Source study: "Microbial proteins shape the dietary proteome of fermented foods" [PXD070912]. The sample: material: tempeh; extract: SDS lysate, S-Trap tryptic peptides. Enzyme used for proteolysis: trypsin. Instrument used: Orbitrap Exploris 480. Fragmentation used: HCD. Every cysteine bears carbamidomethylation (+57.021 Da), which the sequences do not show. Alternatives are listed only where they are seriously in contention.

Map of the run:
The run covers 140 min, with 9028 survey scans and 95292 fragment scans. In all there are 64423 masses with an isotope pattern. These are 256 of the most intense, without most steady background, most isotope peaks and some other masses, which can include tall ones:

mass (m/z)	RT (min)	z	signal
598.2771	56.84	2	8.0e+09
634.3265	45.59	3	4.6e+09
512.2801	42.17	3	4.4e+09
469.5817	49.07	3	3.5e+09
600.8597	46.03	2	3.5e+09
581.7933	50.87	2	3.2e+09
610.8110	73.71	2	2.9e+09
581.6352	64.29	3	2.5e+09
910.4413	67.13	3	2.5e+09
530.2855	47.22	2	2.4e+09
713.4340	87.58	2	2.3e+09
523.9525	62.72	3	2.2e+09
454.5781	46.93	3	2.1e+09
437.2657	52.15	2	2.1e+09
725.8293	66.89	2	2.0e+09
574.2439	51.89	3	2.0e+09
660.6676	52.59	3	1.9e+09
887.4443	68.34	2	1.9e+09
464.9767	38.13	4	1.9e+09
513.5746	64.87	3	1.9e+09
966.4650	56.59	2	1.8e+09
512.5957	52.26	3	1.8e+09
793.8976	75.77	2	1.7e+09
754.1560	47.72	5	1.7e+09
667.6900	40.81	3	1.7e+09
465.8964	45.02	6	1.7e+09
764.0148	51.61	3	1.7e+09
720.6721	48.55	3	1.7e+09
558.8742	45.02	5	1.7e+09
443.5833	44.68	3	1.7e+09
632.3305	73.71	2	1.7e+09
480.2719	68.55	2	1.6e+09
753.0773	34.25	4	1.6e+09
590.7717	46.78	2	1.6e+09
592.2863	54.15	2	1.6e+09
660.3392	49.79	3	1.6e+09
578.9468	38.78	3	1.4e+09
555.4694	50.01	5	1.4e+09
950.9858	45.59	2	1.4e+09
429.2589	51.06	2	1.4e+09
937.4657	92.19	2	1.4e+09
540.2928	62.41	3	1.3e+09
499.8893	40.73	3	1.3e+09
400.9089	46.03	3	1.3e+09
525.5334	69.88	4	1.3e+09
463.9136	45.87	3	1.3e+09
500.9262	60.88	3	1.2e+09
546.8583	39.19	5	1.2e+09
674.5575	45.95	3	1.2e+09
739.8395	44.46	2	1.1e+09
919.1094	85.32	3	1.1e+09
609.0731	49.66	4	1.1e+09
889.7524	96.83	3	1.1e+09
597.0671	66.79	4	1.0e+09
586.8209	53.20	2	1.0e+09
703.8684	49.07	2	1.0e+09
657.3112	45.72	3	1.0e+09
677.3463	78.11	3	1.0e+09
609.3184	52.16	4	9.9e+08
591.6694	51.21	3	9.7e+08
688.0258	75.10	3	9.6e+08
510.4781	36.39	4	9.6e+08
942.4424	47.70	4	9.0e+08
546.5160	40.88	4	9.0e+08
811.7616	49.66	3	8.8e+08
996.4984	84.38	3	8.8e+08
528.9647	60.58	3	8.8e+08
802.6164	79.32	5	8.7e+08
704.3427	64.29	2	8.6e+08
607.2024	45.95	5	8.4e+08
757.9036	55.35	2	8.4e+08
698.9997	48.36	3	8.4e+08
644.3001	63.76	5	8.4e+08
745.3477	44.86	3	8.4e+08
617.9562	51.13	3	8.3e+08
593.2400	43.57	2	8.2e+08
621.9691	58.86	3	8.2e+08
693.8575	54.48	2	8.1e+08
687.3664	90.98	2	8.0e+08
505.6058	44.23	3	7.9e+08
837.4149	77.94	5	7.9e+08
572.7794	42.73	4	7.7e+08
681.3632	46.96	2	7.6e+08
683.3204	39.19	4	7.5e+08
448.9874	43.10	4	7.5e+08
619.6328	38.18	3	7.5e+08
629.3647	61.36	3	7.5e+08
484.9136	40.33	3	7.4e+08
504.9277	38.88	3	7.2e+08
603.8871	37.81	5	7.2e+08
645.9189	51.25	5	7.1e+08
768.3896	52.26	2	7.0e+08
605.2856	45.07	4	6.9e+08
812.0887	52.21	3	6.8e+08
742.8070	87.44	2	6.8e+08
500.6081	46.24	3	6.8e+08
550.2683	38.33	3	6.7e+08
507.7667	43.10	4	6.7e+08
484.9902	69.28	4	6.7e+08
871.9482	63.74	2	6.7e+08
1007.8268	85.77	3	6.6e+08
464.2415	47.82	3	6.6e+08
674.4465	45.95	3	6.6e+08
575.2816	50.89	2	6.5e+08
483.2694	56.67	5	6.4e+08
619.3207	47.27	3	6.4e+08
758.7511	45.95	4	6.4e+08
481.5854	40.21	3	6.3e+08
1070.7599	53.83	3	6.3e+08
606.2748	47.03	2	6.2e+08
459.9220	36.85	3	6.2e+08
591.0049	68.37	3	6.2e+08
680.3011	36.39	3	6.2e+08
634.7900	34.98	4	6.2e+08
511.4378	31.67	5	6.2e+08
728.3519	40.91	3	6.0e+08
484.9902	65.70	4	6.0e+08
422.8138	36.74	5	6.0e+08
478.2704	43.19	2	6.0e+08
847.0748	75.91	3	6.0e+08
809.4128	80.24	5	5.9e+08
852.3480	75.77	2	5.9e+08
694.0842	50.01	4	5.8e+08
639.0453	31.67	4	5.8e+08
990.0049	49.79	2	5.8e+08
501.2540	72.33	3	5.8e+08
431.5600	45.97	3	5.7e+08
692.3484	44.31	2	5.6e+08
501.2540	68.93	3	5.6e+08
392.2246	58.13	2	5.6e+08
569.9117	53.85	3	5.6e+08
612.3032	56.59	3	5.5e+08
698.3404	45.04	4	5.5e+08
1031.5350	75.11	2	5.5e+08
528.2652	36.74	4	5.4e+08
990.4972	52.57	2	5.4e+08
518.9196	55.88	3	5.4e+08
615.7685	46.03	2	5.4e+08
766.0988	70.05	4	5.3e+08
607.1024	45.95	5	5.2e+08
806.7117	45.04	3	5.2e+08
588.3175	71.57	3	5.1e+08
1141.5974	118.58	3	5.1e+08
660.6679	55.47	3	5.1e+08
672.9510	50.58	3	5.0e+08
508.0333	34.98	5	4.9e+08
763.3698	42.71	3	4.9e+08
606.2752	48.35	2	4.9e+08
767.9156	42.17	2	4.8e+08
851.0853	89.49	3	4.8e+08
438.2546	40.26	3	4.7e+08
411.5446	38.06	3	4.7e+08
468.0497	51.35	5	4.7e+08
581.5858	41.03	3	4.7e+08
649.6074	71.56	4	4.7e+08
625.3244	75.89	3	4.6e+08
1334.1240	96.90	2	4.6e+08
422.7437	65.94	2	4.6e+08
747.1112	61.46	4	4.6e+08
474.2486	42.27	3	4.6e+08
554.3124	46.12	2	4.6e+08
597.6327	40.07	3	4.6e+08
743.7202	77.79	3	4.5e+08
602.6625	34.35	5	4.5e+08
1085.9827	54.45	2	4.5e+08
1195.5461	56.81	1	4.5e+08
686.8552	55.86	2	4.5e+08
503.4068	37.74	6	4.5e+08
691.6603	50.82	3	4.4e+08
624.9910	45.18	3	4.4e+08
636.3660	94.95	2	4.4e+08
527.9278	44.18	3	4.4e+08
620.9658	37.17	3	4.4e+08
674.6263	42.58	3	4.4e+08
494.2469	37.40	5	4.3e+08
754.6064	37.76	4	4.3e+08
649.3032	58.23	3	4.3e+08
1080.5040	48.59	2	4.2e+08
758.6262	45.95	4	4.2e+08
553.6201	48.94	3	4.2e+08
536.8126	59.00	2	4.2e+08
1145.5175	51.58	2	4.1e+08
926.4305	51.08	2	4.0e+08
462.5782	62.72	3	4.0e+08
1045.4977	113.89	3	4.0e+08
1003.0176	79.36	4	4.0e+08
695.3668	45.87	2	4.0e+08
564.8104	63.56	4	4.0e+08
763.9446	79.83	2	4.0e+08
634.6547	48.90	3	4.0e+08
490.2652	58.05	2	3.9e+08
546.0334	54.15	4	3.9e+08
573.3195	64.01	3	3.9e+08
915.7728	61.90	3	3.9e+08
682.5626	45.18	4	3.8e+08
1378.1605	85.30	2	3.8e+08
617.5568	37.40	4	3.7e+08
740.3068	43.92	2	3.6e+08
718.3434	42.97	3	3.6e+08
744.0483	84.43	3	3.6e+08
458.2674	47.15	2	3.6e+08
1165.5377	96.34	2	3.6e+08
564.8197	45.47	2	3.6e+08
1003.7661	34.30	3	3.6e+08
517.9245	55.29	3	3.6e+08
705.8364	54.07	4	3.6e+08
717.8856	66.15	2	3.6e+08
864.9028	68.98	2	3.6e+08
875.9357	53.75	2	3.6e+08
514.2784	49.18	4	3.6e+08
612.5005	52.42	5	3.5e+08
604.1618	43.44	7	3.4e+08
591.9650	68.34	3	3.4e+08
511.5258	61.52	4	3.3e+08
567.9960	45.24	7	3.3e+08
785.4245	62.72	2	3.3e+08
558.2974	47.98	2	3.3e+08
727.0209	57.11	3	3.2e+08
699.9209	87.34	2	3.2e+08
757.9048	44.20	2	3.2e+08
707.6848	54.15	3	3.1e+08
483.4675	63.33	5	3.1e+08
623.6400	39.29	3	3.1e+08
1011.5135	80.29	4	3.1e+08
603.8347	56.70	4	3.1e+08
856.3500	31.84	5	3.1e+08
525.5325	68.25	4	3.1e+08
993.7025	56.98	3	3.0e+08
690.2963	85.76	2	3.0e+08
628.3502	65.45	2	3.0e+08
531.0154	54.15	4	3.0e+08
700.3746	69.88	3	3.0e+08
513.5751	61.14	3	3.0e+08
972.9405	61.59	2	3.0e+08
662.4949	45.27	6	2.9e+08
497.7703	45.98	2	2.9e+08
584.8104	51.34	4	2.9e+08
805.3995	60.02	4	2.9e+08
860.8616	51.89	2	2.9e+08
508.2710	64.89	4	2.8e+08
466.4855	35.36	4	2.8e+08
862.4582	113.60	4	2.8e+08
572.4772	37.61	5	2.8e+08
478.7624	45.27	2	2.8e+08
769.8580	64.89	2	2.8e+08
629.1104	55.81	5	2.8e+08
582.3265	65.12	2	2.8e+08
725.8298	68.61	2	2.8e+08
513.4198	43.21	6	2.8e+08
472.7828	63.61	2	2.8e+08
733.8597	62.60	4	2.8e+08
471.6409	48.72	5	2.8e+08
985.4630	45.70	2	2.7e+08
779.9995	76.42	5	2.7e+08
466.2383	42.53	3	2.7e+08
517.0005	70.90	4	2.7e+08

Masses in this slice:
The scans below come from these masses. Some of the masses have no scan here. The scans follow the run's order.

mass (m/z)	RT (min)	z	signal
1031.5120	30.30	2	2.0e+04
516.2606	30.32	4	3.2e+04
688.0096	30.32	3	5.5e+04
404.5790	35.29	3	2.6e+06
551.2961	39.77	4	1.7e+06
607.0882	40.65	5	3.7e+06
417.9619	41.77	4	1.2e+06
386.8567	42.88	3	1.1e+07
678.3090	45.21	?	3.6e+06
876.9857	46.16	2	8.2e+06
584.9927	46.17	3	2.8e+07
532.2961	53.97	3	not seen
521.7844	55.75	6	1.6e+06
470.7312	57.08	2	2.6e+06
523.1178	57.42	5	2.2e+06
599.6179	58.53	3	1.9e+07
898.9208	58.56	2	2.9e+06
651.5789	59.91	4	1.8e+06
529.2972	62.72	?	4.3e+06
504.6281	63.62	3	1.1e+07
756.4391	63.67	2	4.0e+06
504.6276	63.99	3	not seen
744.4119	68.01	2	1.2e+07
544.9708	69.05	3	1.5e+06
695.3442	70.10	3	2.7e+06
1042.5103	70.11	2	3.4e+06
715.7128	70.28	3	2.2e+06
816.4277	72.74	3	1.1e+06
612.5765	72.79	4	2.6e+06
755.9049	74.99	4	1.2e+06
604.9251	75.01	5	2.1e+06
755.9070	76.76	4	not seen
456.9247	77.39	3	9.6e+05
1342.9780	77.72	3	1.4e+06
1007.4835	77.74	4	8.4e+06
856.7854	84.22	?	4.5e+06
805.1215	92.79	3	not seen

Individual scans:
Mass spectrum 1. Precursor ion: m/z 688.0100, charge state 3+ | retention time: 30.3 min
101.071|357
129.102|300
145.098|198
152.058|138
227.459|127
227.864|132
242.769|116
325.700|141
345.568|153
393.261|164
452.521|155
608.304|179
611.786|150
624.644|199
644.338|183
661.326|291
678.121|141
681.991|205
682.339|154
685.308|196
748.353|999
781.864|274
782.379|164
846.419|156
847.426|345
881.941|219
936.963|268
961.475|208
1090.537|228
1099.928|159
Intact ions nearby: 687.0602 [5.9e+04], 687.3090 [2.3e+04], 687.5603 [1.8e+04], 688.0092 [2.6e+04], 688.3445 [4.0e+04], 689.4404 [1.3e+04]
Ranking: {"TAQAKENTKENVSGAGETAR": "very likely"}
Ions assigned: 101.071 (Q immonium), 145.098 (a2), 608.304 (b11++), 661.326 (y7), 682.339 (parent-NH3+++), 748.353 (y8), 781.864 (y15++), 847.426 (y9), 936.963 (y18-NH3++), 961.475 (y10)

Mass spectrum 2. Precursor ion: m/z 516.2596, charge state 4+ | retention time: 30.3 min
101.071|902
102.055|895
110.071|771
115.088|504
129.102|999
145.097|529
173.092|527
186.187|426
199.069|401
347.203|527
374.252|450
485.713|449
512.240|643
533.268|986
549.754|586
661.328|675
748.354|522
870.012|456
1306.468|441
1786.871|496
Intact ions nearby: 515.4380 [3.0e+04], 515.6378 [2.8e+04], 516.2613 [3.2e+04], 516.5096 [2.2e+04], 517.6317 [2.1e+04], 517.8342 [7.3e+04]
Ranking: {"TAQAKENTKENVSGAGETAR": "very likely"}
Ions assigned: 101.071 (Q immonium), 102.055 (E immonium), 145.097 (a2), 173.092 (b2), 347.203 (y3), 533.268 (y5), 661.328 (y7), 748.354 (y8)

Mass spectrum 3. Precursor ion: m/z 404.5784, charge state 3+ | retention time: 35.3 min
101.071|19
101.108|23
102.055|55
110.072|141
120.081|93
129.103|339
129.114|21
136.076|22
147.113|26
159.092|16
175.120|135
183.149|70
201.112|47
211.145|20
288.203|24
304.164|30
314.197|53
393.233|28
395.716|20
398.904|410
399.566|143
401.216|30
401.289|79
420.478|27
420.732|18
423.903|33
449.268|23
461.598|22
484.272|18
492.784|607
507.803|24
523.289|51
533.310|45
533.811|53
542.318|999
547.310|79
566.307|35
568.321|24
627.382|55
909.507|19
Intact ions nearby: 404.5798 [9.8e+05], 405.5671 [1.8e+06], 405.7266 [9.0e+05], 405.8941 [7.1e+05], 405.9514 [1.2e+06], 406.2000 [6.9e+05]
Ranking: {"KVSRNPELIR": "near certain"}
Ions assigned: 101.108 (a1), 102.055 (E immonium), 129.114 (R immonium), 175.120 (y1), 211.145 (b2-NH3), 288.203 (y2), 314.197 (y5++), 398.904 (parent-NH3+++), 401.289 (y3), 449.268 (y7++), 484.272 (y8-NH3++), 492.784 (y8++), 533.310 (y9-H2O++), 533.811 (y9-NH3++), 542.318 (y9++), 568.321 (b5-NH3), 627.382 (y5)

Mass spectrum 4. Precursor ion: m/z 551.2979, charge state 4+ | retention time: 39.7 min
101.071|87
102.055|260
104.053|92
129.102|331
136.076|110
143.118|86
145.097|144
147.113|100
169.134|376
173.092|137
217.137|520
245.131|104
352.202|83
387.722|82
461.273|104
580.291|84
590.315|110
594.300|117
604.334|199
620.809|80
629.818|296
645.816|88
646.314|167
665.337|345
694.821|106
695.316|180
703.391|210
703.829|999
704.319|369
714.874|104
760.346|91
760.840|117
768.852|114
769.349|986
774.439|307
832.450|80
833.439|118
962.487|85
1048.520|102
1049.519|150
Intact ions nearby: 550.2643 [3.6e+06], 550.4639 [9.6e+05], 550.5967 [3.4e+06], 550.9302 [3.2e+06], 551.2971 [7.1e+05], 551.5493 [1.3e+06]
Ranking: {"TAAKKETAEEGAAAVAVEEAKK": "very likely"}
Ions assigned: 102.055 (E immonium), 129.102 (y1-H2O), 145.097 (a2), 147.113 (y1), 173.092 (b2), 352.202 (y6++), 387.722 (y7++), 594.300 (b12++), 604.334 (y5), 620.809 (b13-H2O++), 629.818 (b13++), 665.337 (b14++), 703.391 (y6), 714.874 (b15++), 774.439 (y7)

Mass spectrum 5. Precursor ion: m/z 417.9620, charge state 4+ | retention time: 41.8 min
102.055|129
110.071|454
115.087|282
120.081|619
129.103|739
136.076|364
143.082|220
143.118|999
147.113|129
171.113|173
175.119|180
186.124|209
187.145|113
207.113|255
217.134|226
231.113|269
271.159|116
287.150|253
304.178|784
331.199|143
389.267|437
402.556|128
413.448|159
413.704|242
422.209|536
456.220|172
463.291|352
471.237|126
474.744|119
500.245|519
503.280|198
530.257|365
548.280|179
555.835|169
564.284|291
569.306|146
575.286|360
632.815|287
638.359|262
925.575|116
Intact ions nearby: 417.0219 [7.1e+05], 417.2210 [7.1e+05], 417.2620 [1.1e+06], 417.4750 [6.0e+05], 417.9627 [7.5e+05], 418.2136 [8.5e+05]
Ranking: {"GLSFHGFHGAKPEER": "very likely"}
Ions assigned: 102.055 (E immonium), 110.071 (H immonium), 120.081 (F immonium), 143.118 (a2), 171.113 (b2), 175.119 (y1), 413.704 (parent-NH3++++), 422.209 (y11+++), 471.237 (y12+++), 500.245 (y13+++), 530.257 (y4), 564.284 (y10++), 632.815 (y11++)

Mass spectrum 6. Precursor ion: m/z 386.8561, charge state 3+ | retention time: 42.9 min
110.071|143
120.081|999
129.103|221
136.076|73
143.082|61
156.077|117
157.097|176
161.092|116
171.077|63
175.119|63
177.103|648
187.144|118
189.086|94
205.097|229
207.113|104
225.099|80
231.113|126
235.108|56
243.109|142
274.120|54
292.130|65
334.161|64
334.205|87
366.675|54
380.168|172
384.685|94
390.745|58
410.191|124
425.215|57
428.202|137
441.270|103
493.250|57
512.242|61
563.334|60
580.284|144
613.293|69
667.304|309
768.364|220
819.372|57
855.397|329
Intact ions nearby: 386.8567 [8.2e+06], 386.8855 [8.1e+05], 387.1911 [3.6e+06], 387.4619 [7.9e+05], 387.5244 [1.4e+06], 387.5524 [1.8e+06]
Ranking: {"VGFSTSSLHSH": "near certain"}
Ions assigned: 110.071 (H immonium), 120.081 (F immonium), 129.103 (a2), 156.077 (y1), 157.097 (b2), 161.092 (int(ST-CO)), 171.077 (int(ST-H2O)), 177.103 (int(GF-CO)), 189.086 (int(ST)), 205.097 (int(GF)), 207.113 (int(FS-CO)), 225.099 (y2-H2O), 235.108 (int(FS)), 243.109 (y2), 274.120 (int(GFS-H2O)), 292.130 (int(GFS)), 334.161 (y6++), 380.168 (y3), 384.685 (y7++), 425.215 (int(SSLH)), 428.202 (y8++), 493.250 (y4), 580.284 (y5), 768.364 (y7), 855.397 (y8)

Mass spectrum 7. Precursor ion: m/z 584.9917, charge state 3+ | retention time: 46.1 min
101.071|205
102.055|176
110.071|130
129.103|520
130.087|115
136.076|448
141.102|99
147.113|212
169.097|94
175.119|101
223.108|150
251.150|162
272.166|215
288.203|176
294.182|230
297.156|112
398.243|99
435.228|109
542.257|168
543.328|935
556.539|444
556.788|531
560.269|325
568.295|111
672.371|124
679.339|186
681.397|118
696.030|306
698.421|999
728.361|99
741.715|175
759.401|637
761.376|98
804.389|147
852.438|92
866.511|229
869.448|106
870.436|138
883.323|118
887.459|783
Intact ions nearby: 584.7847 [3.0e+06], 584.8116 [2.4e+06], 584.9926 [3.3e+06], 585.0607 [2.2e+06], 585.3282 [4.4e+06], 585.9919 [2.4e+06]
Ranking: {"KIIGATNPAQSEPGTIR": "near certain"}
Ions assigned: 101.071 (Q immonium), 102.055 (E immonium), 141.102 (int(PA-CO)), 169.097 (int(PA)), 175.119 (y1), 272.166 (y5++), 288.203 (y2), 297.156 (int(PAQ)), 398.243 (b8++), 435.228 (y8-H2O++), 543.328 (y5), 672.371 (y6), 681.397 (b7-NH3), 698.421 (b7), 759.401 (y7), 866.511 (b9), 869.448 (y8-H2O), 870.436 (y8-NH3), 887.459 (y8)

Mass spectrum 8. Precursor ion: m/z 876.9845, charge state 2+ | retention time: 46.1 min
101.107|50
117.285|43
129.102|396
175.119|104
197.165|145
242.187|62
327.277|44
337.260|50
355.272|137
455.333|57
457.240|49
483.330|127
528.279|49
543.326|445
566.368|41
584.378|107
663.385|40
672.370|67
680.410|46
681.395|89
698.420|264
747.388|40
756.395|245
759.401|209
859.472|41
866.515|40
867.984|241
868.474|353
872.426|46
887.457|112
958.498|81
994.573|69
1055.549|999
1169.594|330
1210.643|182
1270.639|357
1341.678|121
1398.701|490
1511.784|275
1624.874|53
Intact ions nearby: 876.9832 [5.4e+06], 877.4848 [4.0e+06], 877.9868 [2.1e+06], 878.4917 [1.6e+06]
The same neutral mass as scan 7, at another charge and at about the same time. Shared peaks include scan 7's b7, b9, y1, y5, y6, y7 and y8.
Ranking: {"KIIGATNPAQSEPGTIR": "near certain"}
Ions assigned: 101.107 (a1), 175.119 (y1), 242.187 (b2), 327.277 (a3), 337.260 (b3-H2O), 355.272 (b3), 455.333 (a5), 483.330 (b5), 528.279 (y10++), 543.326 (y5), 566.368 (b6-H2O), 584.378 (b6), 672.370 (y6), 680.410 (b7-H2O), 681.395 (b7-NH3), 698.420 (b7), 747.388 (y15-H2O++), 756.395 (y15++), 759.401 (y7), 866.515 (b9), 867.984 (parent-H2O++), 868.474 (parent-NH3++), 887.457 (y8), 958.498 (y9), 994.573 (b10), 1055.549 (y10), 1169.594 (y11), 1210.643 (b12), 1270.639 (y12), 1341.678 (y13), 1398.701 (y14), 1511.784 (y15), 1624.874 (y16)

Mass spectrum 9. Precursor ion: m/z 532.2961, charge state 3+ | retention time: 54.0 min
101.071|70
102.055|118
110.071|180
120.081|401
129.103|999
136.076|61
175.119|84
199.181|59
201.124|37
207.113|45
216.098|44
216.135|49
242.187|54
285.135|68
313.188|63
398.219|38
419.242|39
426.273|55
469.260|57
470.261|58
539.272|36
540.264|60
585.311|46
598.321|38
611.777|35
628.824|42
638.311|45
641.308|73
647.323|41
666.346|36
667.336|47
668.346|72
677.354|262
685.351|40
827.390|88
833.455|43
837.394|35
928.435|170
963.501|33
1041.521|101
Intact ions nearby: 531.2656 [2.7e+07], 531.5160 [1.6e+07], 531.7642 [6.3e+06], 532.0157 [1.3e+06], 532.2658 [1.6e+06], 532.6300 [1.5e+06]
Ranking: {"LKPSKLTWTAMYR": "near certain"}
Ions assigned: 136.076 (Y immonium), 175.119 (y1), 242.187 (b2), 313.188 (int(KPS)), 426.273 (b4), 540.264 (y4), 585.311 (y9++), 628.824 (y10++), 641.308 (y5), 668.346 (y11-H2O++), 677.354 (y11++), 827.390 (y6), 928.435 (y7), 1041.521 (y8)

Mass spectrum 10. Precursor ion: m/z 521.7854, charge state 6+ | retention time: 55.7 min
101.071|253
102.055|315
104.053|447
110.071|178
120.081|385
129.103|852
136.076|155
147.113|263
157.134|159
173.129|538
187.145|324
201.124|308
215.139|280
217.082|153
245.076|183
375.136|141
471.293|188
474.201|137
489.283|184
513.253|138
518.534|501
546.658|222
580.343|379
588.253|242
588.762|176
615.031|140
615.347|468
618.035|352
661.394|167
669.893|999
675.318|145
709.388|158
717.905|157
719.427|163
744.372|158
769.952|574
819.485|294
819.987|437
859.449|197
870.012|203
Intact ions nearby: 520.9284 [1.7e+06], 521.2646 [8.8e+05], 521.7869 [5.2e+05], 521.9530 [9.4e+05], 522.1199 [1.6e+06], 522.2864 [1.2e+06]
Ranking: {"MDQVKAAMENGVLTVTVPKEEQKKPQVK": "very likely"}
Ions assigned: 101.071 (Q immonium), 102.055 (E immonium), 104.053 (M immonium), 129.103 (y1-H2O), 147.113 (y1), 173.129 (int(TV-CO)), 187.145 (int(LT-CO)), 201.124 (int(TV)), 215.139 (int(LT)), 375.136 (b3), 471.293 (y4), 474.201 (b4), 546.658 (y14+++), 580.343 (y15+++), 618.035 (y16+++), 669.893 (y11++), 719.427 (y12++), 744.372 (b7), 769.952 (y13++), 819.485 (y14++), 819.987 (y14++ isotope), 870.012 (y15++)

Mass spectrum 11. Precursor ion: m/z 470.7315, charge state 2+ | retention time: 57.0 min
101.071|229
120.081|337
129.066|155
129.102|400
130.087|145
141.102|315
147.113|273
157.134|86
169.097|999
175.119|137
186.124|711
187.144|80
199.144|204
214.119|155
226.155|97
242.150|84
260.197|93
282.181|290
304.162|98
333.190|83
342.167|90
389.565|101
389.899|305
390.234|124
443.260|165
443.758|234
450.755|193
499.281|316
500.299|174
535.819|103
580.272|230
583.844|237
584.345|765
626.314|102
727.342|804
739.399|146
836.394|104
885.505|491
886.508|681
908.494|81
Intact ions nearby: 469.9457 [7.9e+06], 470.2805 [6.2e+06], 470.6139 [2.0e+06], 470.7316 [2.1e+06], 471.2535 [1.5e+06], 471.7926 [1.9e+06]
Ranking: {"NVFFEER": "very likely"}
Ions assigned: 120.081 (F immonium), 175.119 (y1), 186.124 (a2), 214.119 (b2), 304.162 (y2), 333.190 (a3), 580.272 (y4), 727.342 (y5)

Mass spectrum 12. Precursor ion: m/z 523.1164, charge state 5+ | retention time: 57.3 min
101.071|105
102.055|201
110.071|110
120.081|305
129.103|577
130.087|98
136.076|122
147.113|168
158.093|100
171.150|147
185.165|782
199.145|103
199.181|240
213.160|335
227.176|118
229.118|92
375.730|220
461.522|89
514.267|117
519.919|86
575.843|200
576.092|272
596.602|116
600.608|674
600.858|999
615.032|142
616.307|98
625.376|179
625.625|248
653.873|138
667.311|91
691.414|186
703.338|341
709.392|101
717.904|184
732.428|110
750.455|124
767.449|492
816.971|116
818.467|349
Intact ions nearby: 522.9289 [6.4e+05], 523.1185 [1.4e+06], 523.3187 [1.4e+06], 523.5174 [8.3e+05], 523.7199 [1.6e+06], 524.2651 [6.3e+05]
Ranking: {"LVVSKNKPLVVQFQKLDKESLAK": "very likely"}
Ions assigned: 101.071 (Q immonium), 102.055 (E immonium), 120.081 (F immonium), 129.103 (y1-H2O), 130.087 (y1-NH3), 147.113 (y1), 185.165 (a2), 213.160 (b2), 615.032 (y16+++), 653.873 (y11++), 709.392 (y12-NH3++), 717.904 (y12++), 816.971 (y14++)

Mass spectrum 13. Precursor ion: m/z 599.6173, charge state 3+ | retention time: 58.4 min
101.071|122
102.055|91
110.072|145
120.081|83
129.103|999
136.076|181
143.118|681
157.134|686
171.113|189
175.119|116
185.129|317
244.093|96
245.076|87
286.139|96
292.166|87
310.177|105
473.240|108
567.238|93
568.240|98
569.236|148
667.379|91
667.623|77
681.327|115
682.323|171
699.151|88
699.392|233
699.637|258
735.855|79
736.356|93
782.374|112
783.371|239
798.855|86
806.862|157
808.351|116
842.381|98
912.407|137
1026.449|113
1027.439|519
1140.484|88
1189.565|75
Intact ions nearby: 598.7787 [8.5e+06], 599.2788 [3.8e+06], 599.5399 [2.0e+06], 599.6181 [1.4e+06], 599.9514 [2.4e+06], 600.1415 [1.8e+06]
Ranking: {"LADGASESLHVEDYKY": "very likely"}
Ions assigned: 102.055 (E immonium), 110.072 (H immonium), 136.076 (Y immonium), 157.134 (a2), 185.129 (b2), 244.093 (int(ADG)), 292.166 (y2-H2O), 310.177 (y2), 473.240 (y3), 806.862 (y14++), 842.381 (y15++)

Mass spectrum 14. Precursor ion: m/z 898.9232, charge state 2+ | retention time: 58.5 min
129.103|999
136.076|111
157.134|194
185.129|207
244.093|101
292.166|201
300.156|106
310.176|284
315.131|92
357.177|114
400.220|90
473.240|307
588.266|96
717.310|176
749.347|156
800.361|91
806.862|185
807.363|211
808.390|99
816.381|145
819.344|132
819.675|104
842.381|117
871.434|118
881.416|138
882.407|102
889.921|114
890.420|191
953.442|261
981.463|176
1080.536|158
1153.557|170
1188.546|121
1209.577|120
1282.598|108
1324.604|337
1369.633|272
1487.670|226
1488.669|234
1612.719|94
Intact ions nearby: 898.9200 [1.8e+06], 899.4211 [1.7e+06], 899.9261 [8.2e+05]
The same neutral mass as scan 13, in a different charge state and at about the same time. The peaks in common include scan 13's b2, y2, y3, y14++ and y15++.
Ranking: {"LADGASESLHVEDYKY": "near certain"}
Ions assigned: 136.076 (Y immonium), 157.134 (a2), 185.129 (b2), 244.093 (int(ADG)), 292.166 (y2-H2O), 300.156 (b3), 310.176 (y2), 315.131 (int(ADGA)), 357.177 (b4), 473.240 (y3), 588.266 (y4), 717.310 (y5), 749.347 (y13++), 806.862 (y14++), 807.363 (y14++ isotope), 808.390 (b15++), 816.381 (y6), 842.381 (y15++), 889.921 (parent-H2O++), 890.420 (parent-H2O++ isotope), 953.442 (y7), 981.463 (b10), 1080.536 (b11), 1153.557 (y9), 1209.577 (b12), 1282.598 (y10), 1324.604 (b13), 1369.633 (y11), 1487.670 (b14), 1488.669 (b14 isotope), 1612.719 (y14)

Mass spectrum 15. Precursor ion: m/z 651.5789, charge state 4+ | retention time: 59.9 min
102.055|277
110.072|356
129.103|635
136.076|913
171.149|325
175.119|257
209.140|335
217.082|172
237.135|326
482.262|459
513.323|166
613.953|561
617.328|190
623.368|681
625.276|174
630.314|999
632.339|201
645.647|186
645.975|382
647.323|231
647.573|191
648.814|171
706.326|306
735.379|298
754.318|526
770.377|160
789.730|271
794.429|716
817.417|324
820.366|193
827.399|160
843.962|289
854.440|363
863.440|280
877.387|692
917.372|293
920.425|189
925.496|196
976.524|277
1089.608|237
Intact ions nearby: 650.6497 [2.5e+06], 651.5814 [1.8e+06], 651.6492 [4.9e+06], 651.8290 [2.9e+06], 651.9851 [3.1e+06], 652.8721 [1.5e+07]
Ranking: {"HVADMAEYVGQKTKEVGQDIQTR": "very likely"}
Ions assigned: 102.055 (E immonium), 110.072 (H immonium), 136.076 (Y immonium), 175.119 (y1), 209.140 (a2), 237.135 (b2), 617.328 (y16+++), 625.276 (b6), 632.339 (y5), 647.323 (parent-NH3++++), 647.573 (parent-NH3++++ isotope), 754.318 (b7), 789.730 (y21+++), 794.429 (y14++), 817.417 (y7), 843.962 (y15++), 917.372 (b8), 925.496 (y16++)

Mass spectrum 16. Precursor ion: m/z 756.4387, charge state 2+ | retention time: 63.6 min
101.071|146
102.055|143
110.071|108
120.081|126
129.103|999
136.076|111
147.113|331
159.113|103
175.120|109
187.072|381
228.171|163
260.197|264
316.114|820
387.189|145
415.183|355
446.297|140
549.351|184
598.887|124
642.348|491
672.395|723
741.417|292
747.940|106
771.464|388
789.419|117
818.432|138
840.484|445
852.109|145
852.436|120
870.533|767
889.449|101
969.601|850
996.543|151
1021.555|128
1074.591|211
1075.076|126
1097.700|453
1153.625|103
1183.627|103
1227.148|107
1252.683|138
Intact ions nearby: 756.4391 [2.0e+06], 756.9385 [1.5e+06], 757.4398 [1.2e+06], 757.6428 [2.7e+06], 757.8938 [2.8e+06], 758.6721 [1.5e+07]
Ranking: {"GEEVKVVVPESVLK": "near certain"}
Ions assigned: 102.055 (E immonium), 129.103 (y1-H2O), 147.113 (y1), 187.072 (b2), 228.171 (int(VK)), 260.197 (y2), 316.114 (b3), 387.189 (a4), 415.183 (b4), 446.297 (y4), 549.351 (y10++), 598.887 (y11++), 642.348 (b6), 672.395 (y6), 741.417 (b7), 771.464 (y7), 840.484 (b8), 870.533 (y8), 969.601 (y9), 1097.700 (y10), 1252.683 (b12)

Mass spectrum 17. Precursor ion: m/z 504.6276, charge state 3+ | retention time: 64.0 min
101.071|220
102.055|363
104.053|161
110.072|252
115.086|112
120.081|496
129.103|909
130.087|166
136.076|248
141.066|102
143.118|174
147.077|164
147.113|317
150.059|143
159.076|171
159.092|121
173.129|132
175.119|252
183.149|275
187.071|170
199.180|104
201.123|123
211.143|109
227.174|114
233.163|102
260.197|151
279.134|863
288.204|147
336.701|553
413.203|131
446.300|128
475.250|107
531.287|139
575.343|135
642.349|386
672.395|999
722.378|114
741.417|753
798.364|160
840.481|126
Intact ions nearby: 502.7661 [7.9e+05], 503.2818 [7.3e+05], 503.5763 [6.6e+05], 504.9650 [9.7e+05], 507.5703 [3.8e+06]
Same neutral mass as scan 16, at another charge and at about the same time. Recurring here: scan 16's b2, b6, b7, b8, y1, y2, y4 and y6.
Ranking: {"GEEVKVVVPESVLK": "near certain"}
Ions assigned: 102.055 (E immonium), 129.103 (y1-H2O), 130.087 (y1-NH3), 147.113 (y1), 159.076 (a2), 187.071 (b2), 260.197 (y2), 336.701 (y6++), 413.203 (int(VPES)), 446.300 (y4), 575.343 (y5), 642.349 (b6), 672.395 (y6), 741.417 (b7), 840.481 (b8)

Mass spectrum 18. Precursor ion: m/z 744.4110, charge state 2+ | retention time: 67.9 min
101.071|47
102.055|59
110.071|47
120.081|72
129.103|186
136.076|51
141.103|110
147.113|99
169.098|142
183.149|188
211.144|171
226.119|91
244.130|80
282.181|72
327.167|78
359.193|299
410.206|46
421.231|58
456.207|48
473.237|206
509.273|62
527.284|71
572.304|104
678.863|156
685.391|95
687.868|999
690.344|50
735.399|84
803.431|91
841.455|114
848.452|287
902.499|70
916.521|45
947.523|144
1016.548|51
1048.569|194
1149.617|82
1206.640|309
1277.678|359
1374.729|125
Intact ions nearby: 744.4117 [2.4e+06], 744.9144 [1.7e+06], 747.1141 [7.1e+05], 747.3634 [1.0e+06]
Ranking: {"IPAGTTVYLVNPDK": "near certain"}
Ions assigned: 129.103 (y1-H2O), 136.076 (Y immonium), 141.103 (int(PA-CO)), 147.113 (y1), 169.098 (int(PA)), 183.149 (a2), 211.144 (b2), 226.119 (int(PAG)), 244.130 (y2-H2O), 282.181 (b3), 327.167 (int(PAGT)), 359.193 (y3), 456.207 (y4-NH3), 473.237 (y4), 527.284 (int(PAGTTV)), 572.304 (y5), 678.863 (y13-H2O++), 685.391 (y6), 687.868 (y13++), 735.399 (parent-H2O++), 803.431 (b8), 848.452 (y7), 916.521 (b9), 947.523 (y8), 1048.569 (y9), 1149.617 (y10), 1206.640 (y11), 1277.678 (y12), 1374.729 (y13)

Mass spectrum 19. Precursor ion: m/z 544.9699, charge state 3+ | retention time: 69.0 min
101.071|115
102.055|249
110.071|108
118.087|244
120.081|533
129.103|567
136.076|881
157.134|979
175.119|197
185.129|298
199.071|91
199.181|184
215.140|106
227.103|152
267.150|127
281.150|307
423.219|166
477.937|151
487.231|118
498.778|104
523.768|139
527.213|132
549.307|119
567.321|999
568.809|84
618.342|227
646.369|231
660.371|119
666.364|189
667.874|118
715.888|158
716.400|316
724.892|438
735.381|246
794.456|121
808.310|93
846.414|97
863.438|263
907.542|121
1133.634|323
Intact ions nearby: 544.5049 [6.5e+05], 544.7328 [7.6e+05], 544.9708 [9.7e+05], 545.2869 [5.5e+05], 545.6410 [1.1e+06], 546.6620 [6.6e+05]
Ranking: {"AIESVPELKSYLGAR": "near certain"}
Ions assigned: 102.055 (E immonium), 136.076 (Y immonium), 157.134 (a2), 175.119 (y1), 185.129 (b2), 227.103 (int(PE)), 567.321 (y10++), 660.371 (y12++), 666.364 (y6), 715.888 (y13-H2O++), 724.892 (y13++), 794.456 (y7), 907.542 (y8), 1133.634 (y10)

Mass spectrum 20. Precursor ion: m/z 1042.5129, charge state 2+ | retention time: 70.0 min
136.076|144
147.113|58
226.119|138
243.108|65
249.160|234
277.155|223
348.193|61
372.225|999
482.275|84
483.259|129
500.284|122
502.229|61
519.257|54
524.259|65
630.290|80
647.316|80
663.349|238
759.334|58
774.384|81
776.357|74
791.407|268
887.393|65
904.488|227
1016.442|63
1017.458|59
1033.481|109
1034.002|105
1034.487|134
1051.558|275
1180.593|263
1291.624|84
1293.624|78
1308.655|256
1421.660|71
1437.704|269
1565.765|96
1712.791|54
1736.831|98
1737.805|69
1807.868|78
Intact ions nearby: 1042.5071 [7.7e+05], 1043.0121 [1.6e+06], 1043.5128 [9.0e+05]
Ranking: {"YLAGNQEQEFLQYQPQK": "near certain"}
Ions assigned: 136.076 (Y immonium), 147.113 (y1), 226.119 (int(QP)), 243.108 (int(NQ)), 249.160 (a2), 277.155 (b2), 348.193 (b3), 372.225 (y3), 482.275 (y4-H2O), 483.259 (y4-NH3), 500.284 (y4), 502.229 (b5-NH3), 519.257 (b5), 630.290 (b6-NH3), 647.316 (b6), 663.349 (y5), 759.334 (b7-NH3), 774.384 (y6-NH3), 776.357 (b7), 791.407 (y6), 887.393 (b8-NH3), 904.488 (y7), 1016.442 (b9-NH3), 1034.002 (parent-NH3++), 1051.558 (y8), 1180.593 (y9), 1291.624 (y10-NH3), 1293.624 (b11), 1308.655 (y10), 1437.704 (y11), 1565.765 (y12), 1712.791 (b14), 1736.831 (y14), 1807.868 (y15)

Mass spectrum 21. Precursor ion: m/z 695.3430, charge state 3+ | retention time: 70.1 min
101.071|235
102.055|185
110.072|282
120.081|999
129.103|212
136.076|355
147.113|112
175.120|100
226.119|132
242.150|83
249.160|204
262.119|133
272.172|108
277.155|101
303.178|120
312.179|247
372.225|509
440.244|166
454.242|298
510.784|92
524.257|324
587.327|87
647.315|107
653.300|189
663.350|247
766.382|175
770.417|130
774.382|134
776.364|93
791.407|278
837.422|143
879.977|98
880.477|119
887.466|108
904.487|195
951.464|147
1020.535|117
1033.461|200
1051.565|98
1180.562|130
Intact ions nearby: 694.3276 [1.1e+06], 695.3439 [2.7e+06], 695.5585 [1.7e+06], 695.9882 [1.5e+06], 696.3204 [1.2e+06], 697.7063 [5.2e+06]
Same neutral mass as scan 20, in a different charge state and at about the same time. The peaks in common include that scan's b6, b7, y1, y3, y5, y6, y7 and y8.
Ranking: {"YLAGNQEQEFLQYQPQK": "near certain"}
Ions assigned: 101.071 (Q immonium), 102.055 (E immonium), 120.081 (F immonium), 129.103 (y1-H2O), 136.076 (Y immonium), 147.113 (y1), 226.119 (int(QP)), 242.150 (int(LQ)), 249.160 (a2), 277.155 (b2), 372.225 (y3), 647.315 (b6), 663.350 (y5), 774.382 (y6-NH3), 776.364 (b7), 791.407 (y6), 887.466 (y7-NH3), 904.487 (y7), 1033.461 (b9), 1051.565 (y8)

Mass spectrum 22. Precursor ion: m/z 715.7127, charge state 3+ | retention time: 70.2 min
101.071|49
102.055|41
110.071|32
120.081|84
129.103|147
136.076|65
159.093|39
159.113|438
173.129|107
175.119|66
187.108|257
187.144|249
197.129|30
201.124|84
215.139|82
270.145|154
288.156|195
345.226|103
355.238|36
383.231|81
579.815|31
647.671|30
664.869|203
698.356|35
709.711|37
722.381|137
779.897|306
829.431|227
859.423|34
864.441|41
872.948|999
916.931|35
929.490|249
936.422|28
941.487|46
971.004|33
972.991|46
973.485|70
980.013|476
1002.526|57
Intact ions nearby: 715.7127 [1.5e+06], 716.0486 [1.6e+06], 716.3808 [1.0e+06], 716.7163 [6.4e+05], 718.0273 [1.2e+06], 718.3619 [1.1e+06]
Ranking: {"SVTISVDDGIRPGTTVSDLGR": "near certain"}
Ions assigned: 159.113 (a2), 173.129 (int(VT-CO)), 175.119 (y1), 187.108 (b2), 187.144 (int(TI-CO)), 197.129 (int(TI-H2O)), 201.124 (int(VT)), 215.139 (int(TI)), 270.145 (b3-H2O), 288.156 (b3), 345.226 (y3), 383.231 (b4-H2O), 579.815 (y11++), 664.869 (y13++), 709.711 (parent-H2O+++), 722.381 (y14++), 779.897 (y15++), 829.431 (y16++), 864.441 (y17-NH3++), 872.948 (y17++), 929.490 (y18++), 971.004 (y19-H2O++), 980.013 (y19++), 1002.526 (y10)

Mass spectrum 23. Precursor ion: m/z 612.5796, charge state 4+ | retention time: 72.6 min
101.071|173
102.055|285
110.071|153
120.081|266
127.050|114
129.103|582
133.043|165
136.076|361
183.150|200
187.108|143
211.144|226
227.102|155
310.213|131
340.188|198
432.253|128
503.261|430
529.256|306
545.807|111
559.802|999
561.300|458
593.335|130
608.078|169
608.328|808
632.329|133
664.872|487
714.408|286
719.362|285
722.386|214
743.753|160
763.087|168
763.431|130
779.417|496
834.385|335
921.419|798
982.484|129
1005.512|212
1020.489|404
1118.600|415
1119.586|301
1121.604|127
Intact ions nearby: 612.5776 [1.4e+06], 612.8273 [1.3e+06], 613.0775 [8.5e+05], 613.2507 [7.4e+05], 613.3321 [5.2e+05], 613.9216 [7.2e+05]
Ranking: {"GHRIESVPELPLVVSDSAEGVEK": "near certain"}
Ions assigned: 102.055 (E immonium), 110.071 (H immonium), 129.103 (y1-H2O), 183.150 (int(LP-CO)), 187.108 (int(SV)), 211.144 (int(LP)), 227.102 (int(PE)), 310.213 (int(PLV)), 340.188 (int(PEL)), 503.261 (b9++), 559.802 (b10++), 608.078 (parent-H2O++++), 608.328 (b11++), 632.329 (y6), 664.872 (b12++), 714.408 (b13++), 719.362 (y7), 779.417 (b7), 834.385 (y8), 921.419 (y9), 1005.512 (b9), 1020.489 (y10), 1118.600 (b10)

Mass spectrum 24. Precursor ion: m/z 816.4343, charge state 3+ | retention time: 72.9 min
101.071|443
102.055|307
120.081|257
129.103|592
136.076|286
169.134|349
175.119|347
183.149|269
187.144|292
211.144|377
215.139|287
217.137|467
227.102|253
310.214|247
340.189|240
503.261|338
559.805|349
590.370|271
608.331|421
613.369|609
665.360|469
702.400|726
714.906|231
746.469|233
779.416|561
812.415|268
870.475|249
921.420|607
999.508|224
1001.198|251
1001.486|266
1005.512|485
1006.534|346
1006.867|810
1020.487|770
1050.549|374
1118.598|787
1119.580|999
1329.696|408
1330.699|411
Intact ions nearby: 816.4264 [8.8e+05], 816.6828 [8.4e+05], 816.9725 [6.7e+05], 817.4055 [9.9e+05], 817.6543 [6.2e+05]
Same neutral mass as scan 23, in a different charge state and at about the same time. Recurring here: scan 23's b7, b9, b9++, b10, b10++, b11++, y9 and y10.
Ranking: {"GHRIESVPELPLVVSDSAEGVEK": "very likely"}
Ions assigned: 102.055 (E immonium), 129.103 (y1-H2O), 310.214 (int(PLV)), 340.189 (int(PEL)), 503.261 (b9++), 559.805 (b10++), 608.331 (b11++), 779.416 (b7), 921.420 (y9), 1005.512 (b9), 1020.487 (y10), 1118.598 (b10), 1329.696 (y13), 1330.699 (y13 isotope)

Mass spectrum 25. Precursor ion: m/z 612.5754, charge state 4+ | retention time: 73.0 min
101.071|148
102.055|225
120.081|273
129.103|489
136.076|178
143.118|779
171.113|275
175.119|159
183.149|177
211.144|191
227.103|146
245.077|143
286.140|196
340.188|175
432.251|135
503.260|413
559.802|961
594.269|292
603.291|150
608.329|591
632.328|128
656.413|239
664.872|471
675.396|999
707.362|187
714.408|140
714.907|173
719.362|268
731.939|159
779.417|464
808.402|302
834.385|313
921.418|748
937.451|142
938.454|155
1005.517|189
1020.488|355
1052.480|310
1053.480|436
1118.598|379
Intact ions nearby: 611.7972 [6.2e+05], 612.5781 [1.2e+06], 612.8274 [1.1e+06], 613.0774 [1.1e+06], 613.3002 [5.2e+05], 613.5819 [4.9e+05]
The same neutral mass as scan 24, at another charge and at about the same time. The peaks in common include scan 24's b7, b9, b9++, b10, b10++, b11++, y9 and y10.
Ranking: {"GHRIESVPELPLVVSDSAEGVEK": "near certain"}
Ions assigned: 102.055 (E immonium), 129.103 (y1-H2O), 183.149 (int(LP-CO)), 211.144 (int(LP)), 227.103 (int(PE)), 286.140 (int(EGV)), 340.188 (int(PEL)), 432.251 (y4), 503.260 (b9++), 559.802 (b10++), 608.329 (b11++), 632.328 (y6), 664.872 (b12++), 714.408 (b13++), 714.907 (b13++ isotope), 719.362 (y7), 779.417 (b7), 834.385 (y8), 921.418 (y9), 1005.517 (b9), 1020.488 (y10), 1118.598 (b10)

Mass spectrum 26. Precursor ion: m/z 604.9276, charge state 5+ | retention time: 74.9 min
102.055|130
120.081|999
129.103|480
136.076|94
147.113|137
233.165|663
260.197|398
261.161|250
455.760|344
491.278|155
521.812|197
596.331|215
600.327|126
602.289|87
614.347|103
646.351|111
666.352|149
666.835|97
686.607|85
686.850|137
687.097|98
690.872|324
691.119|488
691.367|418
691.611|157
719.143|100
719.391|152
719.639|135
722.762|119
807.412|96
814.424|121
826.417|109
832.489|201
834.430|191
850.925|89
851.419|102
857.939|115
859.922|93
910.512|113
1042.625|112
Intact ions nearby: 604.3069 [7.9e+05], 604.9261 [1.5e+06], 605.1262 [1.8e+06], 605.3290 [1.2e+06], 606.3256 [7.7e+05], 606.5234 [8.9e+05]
Ranking: {"FLVDKDGNVVDRYAPTTSPLSIEKDIK": "toss-up"}
Ions assigned: 102.055 (E immonium), 120.081 (F immonium), 129.103 (y1-H2O), 136.076 (Y immonium), 147.113 (y1), 233.165 (a2), 260.197 (y2), 261.161 (b2), 521.812 (y9++), 614.347 (y5-H2O), 1042.625 (y9)

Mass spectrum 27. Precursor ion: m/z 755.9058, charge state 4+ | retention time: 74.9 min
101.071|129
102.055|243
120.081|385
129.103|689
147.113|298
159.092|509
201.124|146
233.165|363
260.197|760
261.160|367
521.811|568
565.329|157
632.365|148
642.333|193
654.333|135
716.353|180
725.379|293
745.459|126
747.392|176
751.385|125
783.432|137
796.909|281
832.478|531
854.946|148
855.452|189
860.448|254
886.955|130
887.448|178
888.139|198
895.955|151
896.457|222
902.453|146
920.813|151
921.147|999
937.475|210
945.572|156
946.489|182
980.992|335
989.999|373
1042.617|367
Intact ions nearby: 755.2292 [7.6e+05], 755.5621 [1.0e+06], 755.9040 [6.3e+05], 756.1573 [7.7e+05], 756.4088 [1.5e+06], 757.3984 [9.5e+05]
Ranking: {"FLVDKDGNVVDRYAPTTSPLSIEKDIK": "very likely"}
Ions assigned: 102.055 (E immonium), 120.081 (F immonium), 129.103 (y1-H2O), 147.113 (y1), 201.124 (int(LS)), 233.165 (a2), 260.197 (y2), 261.160 (b2), 521.811 (y9++), 565.329 (y10++), 632.365 (y5), 796.909 (b14++), 832.478 (y7), 886.955 (b16-H2O++), 887.448 (b16-NH3++), 895.955 (b16++), 896.457 (b16++ isotope), 920.813 (y25+++), 921.147 (b25+++), 937.475 (b17-H2O++), 945.572 (y8), 946.489 (b17++), 980.992 (b18-H2O++), 989.999 (b18++), 1042.617 (y9)

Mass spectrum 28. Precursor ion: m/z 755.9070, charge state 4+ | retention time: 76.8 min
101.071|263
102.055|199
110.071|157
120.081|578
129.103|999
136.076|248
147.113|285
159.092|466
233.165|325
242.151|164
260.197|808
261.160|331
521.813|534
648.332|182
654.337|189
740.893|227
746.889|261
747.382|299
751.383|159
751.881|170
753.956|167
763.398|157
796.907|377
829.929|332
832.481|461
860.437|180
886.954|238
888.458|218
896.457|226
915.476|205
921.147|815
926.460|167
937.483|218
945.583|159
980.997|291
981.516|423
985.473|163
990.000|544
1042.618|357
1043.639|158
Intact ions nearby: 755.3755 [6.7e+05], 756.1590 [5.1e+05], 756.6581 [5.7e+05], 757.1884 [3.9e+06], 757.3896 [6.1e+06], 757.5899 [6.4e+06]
Same precursor as scan 27, but 2 min later. Recurring here: that scan's b14++, b18++, b25+++, y1, y2, y7, y9 and y9++.
Ranking: {"FLVDKDGNVVDRYAPTTSPLSIEKDIK": "toss-up"}
Ions assigned: 102.055 (E immonium), 120.081 (F immonium), 129.103 (y1-H2O), 136.076 (Y immonium), 147.113 (y1), 233.165 (a2), 260.197 (y2), 261.160 (b2), 521.813 (y9++), 796.907 (b14++), 832.481 (y7), 886.954 (b16-H2O++), 921.147 (b25+++), 937.483 (b17-H2O++), 980.997 (b18-H2O++), 990.000 (b18++), 1042.618 (y9)

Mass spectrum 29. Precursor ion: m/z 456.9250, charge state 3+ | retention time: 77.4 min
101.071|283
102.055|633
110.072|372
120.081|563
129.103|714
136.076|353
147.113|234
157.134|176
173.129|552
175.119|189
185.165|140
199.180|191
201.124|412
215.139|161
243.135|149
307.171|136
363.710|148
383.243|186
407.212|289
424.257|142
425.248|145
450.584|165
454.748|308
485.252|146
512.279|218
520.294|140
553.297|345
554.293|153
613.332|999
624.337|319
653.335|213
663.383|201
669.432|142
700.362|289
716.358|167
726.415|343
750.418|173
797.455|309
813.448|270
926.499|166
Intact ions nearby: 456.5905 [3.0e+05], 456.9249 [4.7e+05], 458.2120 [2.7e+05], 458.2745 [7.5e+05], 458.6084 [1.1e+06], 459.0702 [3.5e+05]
Ranking: {"QSLLEALTEHVK as its M+1 isotope": "very likely"}
Ions assigned: 101.071 (a1), 102.055 (E immonium), 110.072 (H immonium), 129.103 (y1-H2O), 147.113 (y1), 173.129 (int(SL-CO)), 201.124 (int(SL)), 215.139 (int(LT)), 243.135 (int(LE)), 307.171 (y5++), 363.710 (y6++), 383.243 (y3), 424.257 (b4-H2O), 450.584 (parent-H2O+++), 454.748 (y8-H2O++), 512.279 (y4), 520.294 (y9++), 553.297 (b5-H2O), 613.332 (y5), 624.337 (b6-H2O), 726.415 (y6), 797.455 (y7), 926.499 (y8)

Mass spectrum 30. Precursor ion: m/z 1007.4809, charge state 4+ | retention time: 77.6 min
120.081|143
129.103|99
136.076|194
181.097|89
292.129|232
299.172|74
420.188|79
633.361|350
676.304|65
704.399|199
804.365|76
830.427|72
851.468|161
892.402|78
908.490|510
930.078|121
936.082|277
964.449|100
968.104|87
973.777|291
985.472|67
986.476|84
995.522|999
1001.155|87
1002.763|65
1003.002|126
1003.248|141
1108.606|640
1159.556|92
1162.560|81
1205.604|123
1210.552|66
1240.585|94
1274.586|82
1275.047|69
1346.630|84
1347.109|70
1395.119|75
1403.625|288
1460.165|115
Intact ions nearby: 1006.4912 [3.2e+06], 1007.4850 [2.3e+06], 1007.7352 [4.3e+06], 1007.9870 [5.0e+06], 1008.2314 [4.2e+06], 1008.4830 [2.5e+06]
Ranking: {"YQQQQQGGSQSQKGKQQEEENEGSNILSGFAPEFLK": "very likely"}
Ions assigned: 120.081 (F immonium), 129.103 (y1-H2O), 136.076 (Y immonium), 292.129 (b2), 420.188 (b3), 633.361 (y5), 676.304 (b5), 704.399 (y6), 804.365 (b6), 851.468 (y7), 908.490 (y8), 936.082 (b25+++), 973.777 (b26+++), 995.522 (y9), 1108.606 (y10), 1403.625 (b25++), 1460.165 (b26++)

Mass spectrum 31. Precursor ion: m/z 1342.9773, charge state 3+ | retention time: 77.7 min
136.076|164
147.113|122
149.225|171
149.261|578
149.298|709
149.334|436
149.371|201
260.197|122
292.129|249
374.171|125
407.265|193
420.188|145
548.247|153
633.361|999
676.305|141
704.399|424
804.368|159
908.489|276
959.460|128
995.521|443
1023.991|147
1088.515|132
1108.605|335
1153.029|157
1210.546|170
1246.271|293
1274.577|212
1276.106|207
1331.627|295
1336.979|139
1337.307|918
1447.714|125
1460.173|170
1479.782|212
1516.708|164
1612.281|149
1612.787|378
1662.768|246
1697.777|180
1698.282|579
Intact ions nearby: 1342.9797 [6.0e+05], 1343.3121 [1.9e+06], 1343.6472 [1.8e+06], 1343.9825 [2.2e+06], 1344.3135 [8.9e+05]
The same neutral mass as scan 30, in a different charge state and at about the same time. Shared peaks include that scan's b5, b6, b26++, y5, y6, y8, y9 and y10.
Ranking: {"YQQQQQGGSQSQKGKQQEEENEGSNILSGFAPEFLK": "near certain"}
Ions assigned: 136.076 (Y immonium), 147.113 (y1), 260.197 (y2), 292.129 (b2), 374.171 (int(PEF)), 407.265 (y3), 420.188 (b3), 548.247 (b4), 633.361 (y5), 676.305 (b5), 704.399 (y6), 804.368 (b6), 908.489 (y8), 959.460 (b17++), 995.521 (y9), 1023.991 (b18++), 1088.515 (b19++), 1108.605 (y10), 1153.029 (b20++), 1274.577 (b22++), 1336.979 (parent-H2O+++), 1337.307 (parent-NH3+++), 1447.714 (y26++), 1460.173 (b26++), 1479.782 (y14), 1516.708 (b27++), 1612.281 (y30++), 1612.787 (y30++ isotope), 1697.777 (b31++), 1698.282 (b31++ isotope)

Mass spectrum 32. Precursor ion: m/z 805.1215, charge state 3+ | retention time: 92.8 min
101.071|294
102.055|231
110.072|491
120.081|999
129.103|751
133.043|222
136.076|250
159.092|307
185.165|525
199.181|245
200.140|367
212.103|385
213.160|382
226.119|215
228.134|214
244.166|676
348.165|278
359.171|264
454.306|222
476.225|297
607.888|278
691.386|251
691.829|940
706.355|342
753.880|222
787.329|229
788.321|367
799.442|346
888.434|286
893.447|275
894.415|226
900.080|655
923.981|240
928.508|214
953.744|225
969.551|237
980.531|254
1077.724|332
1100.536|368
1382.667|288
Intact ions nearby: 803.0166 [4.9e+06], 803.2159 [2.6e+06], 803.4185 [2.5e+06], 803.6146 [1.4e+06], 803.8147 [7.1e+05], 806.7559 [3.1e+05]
Ranking: {"(pyro)-QVHQLNANPDVHGILVQLPLPK": "very likely"}
Ions assigned: 101.071 (Q immonium), 110.072 (H immonium), 129.103 (y1-H2O), 244.166 (y2), 348.165 (b3), 454.306 (y4), 476.225 (b4), 607.888 (y11++), 753.880 (b14++), 799.442 (parent-NH3+++), 888.434 (b8), 923.981 (b17++), 969.551 (y18++), 980.531 (b18++), 1077.724 (y10)

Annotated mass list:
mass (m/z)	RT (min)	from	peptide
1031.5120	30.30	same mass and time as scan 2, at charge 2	TAQAKENTKENVSGAGETAR
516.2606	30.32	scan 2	TAQAKENTKENVSGAGETAR
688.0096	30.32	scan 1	TAQAKENTKENVSGAGETAR
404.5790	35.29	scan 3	KVSRNPELIR
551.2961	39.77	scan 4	TAAKKETAEEGAAAVAVEEAKK
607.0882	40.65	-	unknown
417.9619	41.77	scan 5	GLSFHGFHGAKPEER
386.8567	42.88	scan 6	VGFSTSSLHSH
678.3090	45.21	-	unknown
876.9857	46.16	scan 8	KIIGATNPAQSEPGTIR
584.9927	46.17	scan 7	KIIGATNPAQSEPGTIR
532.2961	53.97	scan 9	LKPSKLTWTAMYR
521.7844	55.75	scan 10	MDQVKAAMENGVLTVTVPKEEQKKPQVK
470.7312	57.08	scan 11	NVFFEER
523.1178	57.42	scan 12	LVVSKNKPLVVQFQKLDKESLAK
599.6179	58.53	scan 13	LADGASESLHVEDYKY
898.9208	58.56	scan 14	LADGASESLHVEDYKY
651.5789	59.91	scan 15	HVADMAEYVGQKTKEVGQDIQTR
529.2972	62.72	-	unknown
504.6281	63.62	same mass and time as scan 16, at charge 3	GEEVKVVVPESVLK
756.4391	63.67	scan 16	GEEVKVVVPESVLK
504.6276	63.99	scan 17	GEEVKVVVPESVLK
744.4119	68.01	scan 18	IPAGTTVYLVNPDK
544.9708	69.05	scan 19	AIESVPELKSYLGAR
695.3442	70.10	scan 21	YLAGNQEQEFLQYQPQK
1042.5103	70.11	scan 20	YLAGNQEQEFLQYQPQK
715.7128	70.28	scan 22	SVTISVDDGIRPGTTVSDLGR
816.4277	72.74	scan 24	GHRIESVPELPLVVSDSAEGVEK
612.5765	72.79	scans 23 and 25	GHRIESVPELPLVVSDSAEGVEK
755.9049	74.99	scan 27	FLVDKDGNVVDRYAPTTSPLSIEKDIK
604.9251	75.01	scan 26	FLVDKDGNVVDRYAPTTSPLSIEKDIK (uncertain)
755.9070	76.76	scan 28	FLVDKDGNVVDRYAPTTSPLSIEKDIK (uncertain)
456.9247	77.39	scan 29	QSLLEALTEHVK as its M+1 isotope
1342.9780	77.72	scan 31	YQQQQQGGSQSQKGKQQEEENEGSNILSGFAPEFLK
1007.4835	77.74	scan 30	YQQQQQGGSQSQKGKQQEEENEGSNILSGFAPEFLK
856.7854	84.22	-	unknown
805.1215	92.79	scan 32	(pyro)-QVHQLNANPDVHGILVQLPLPK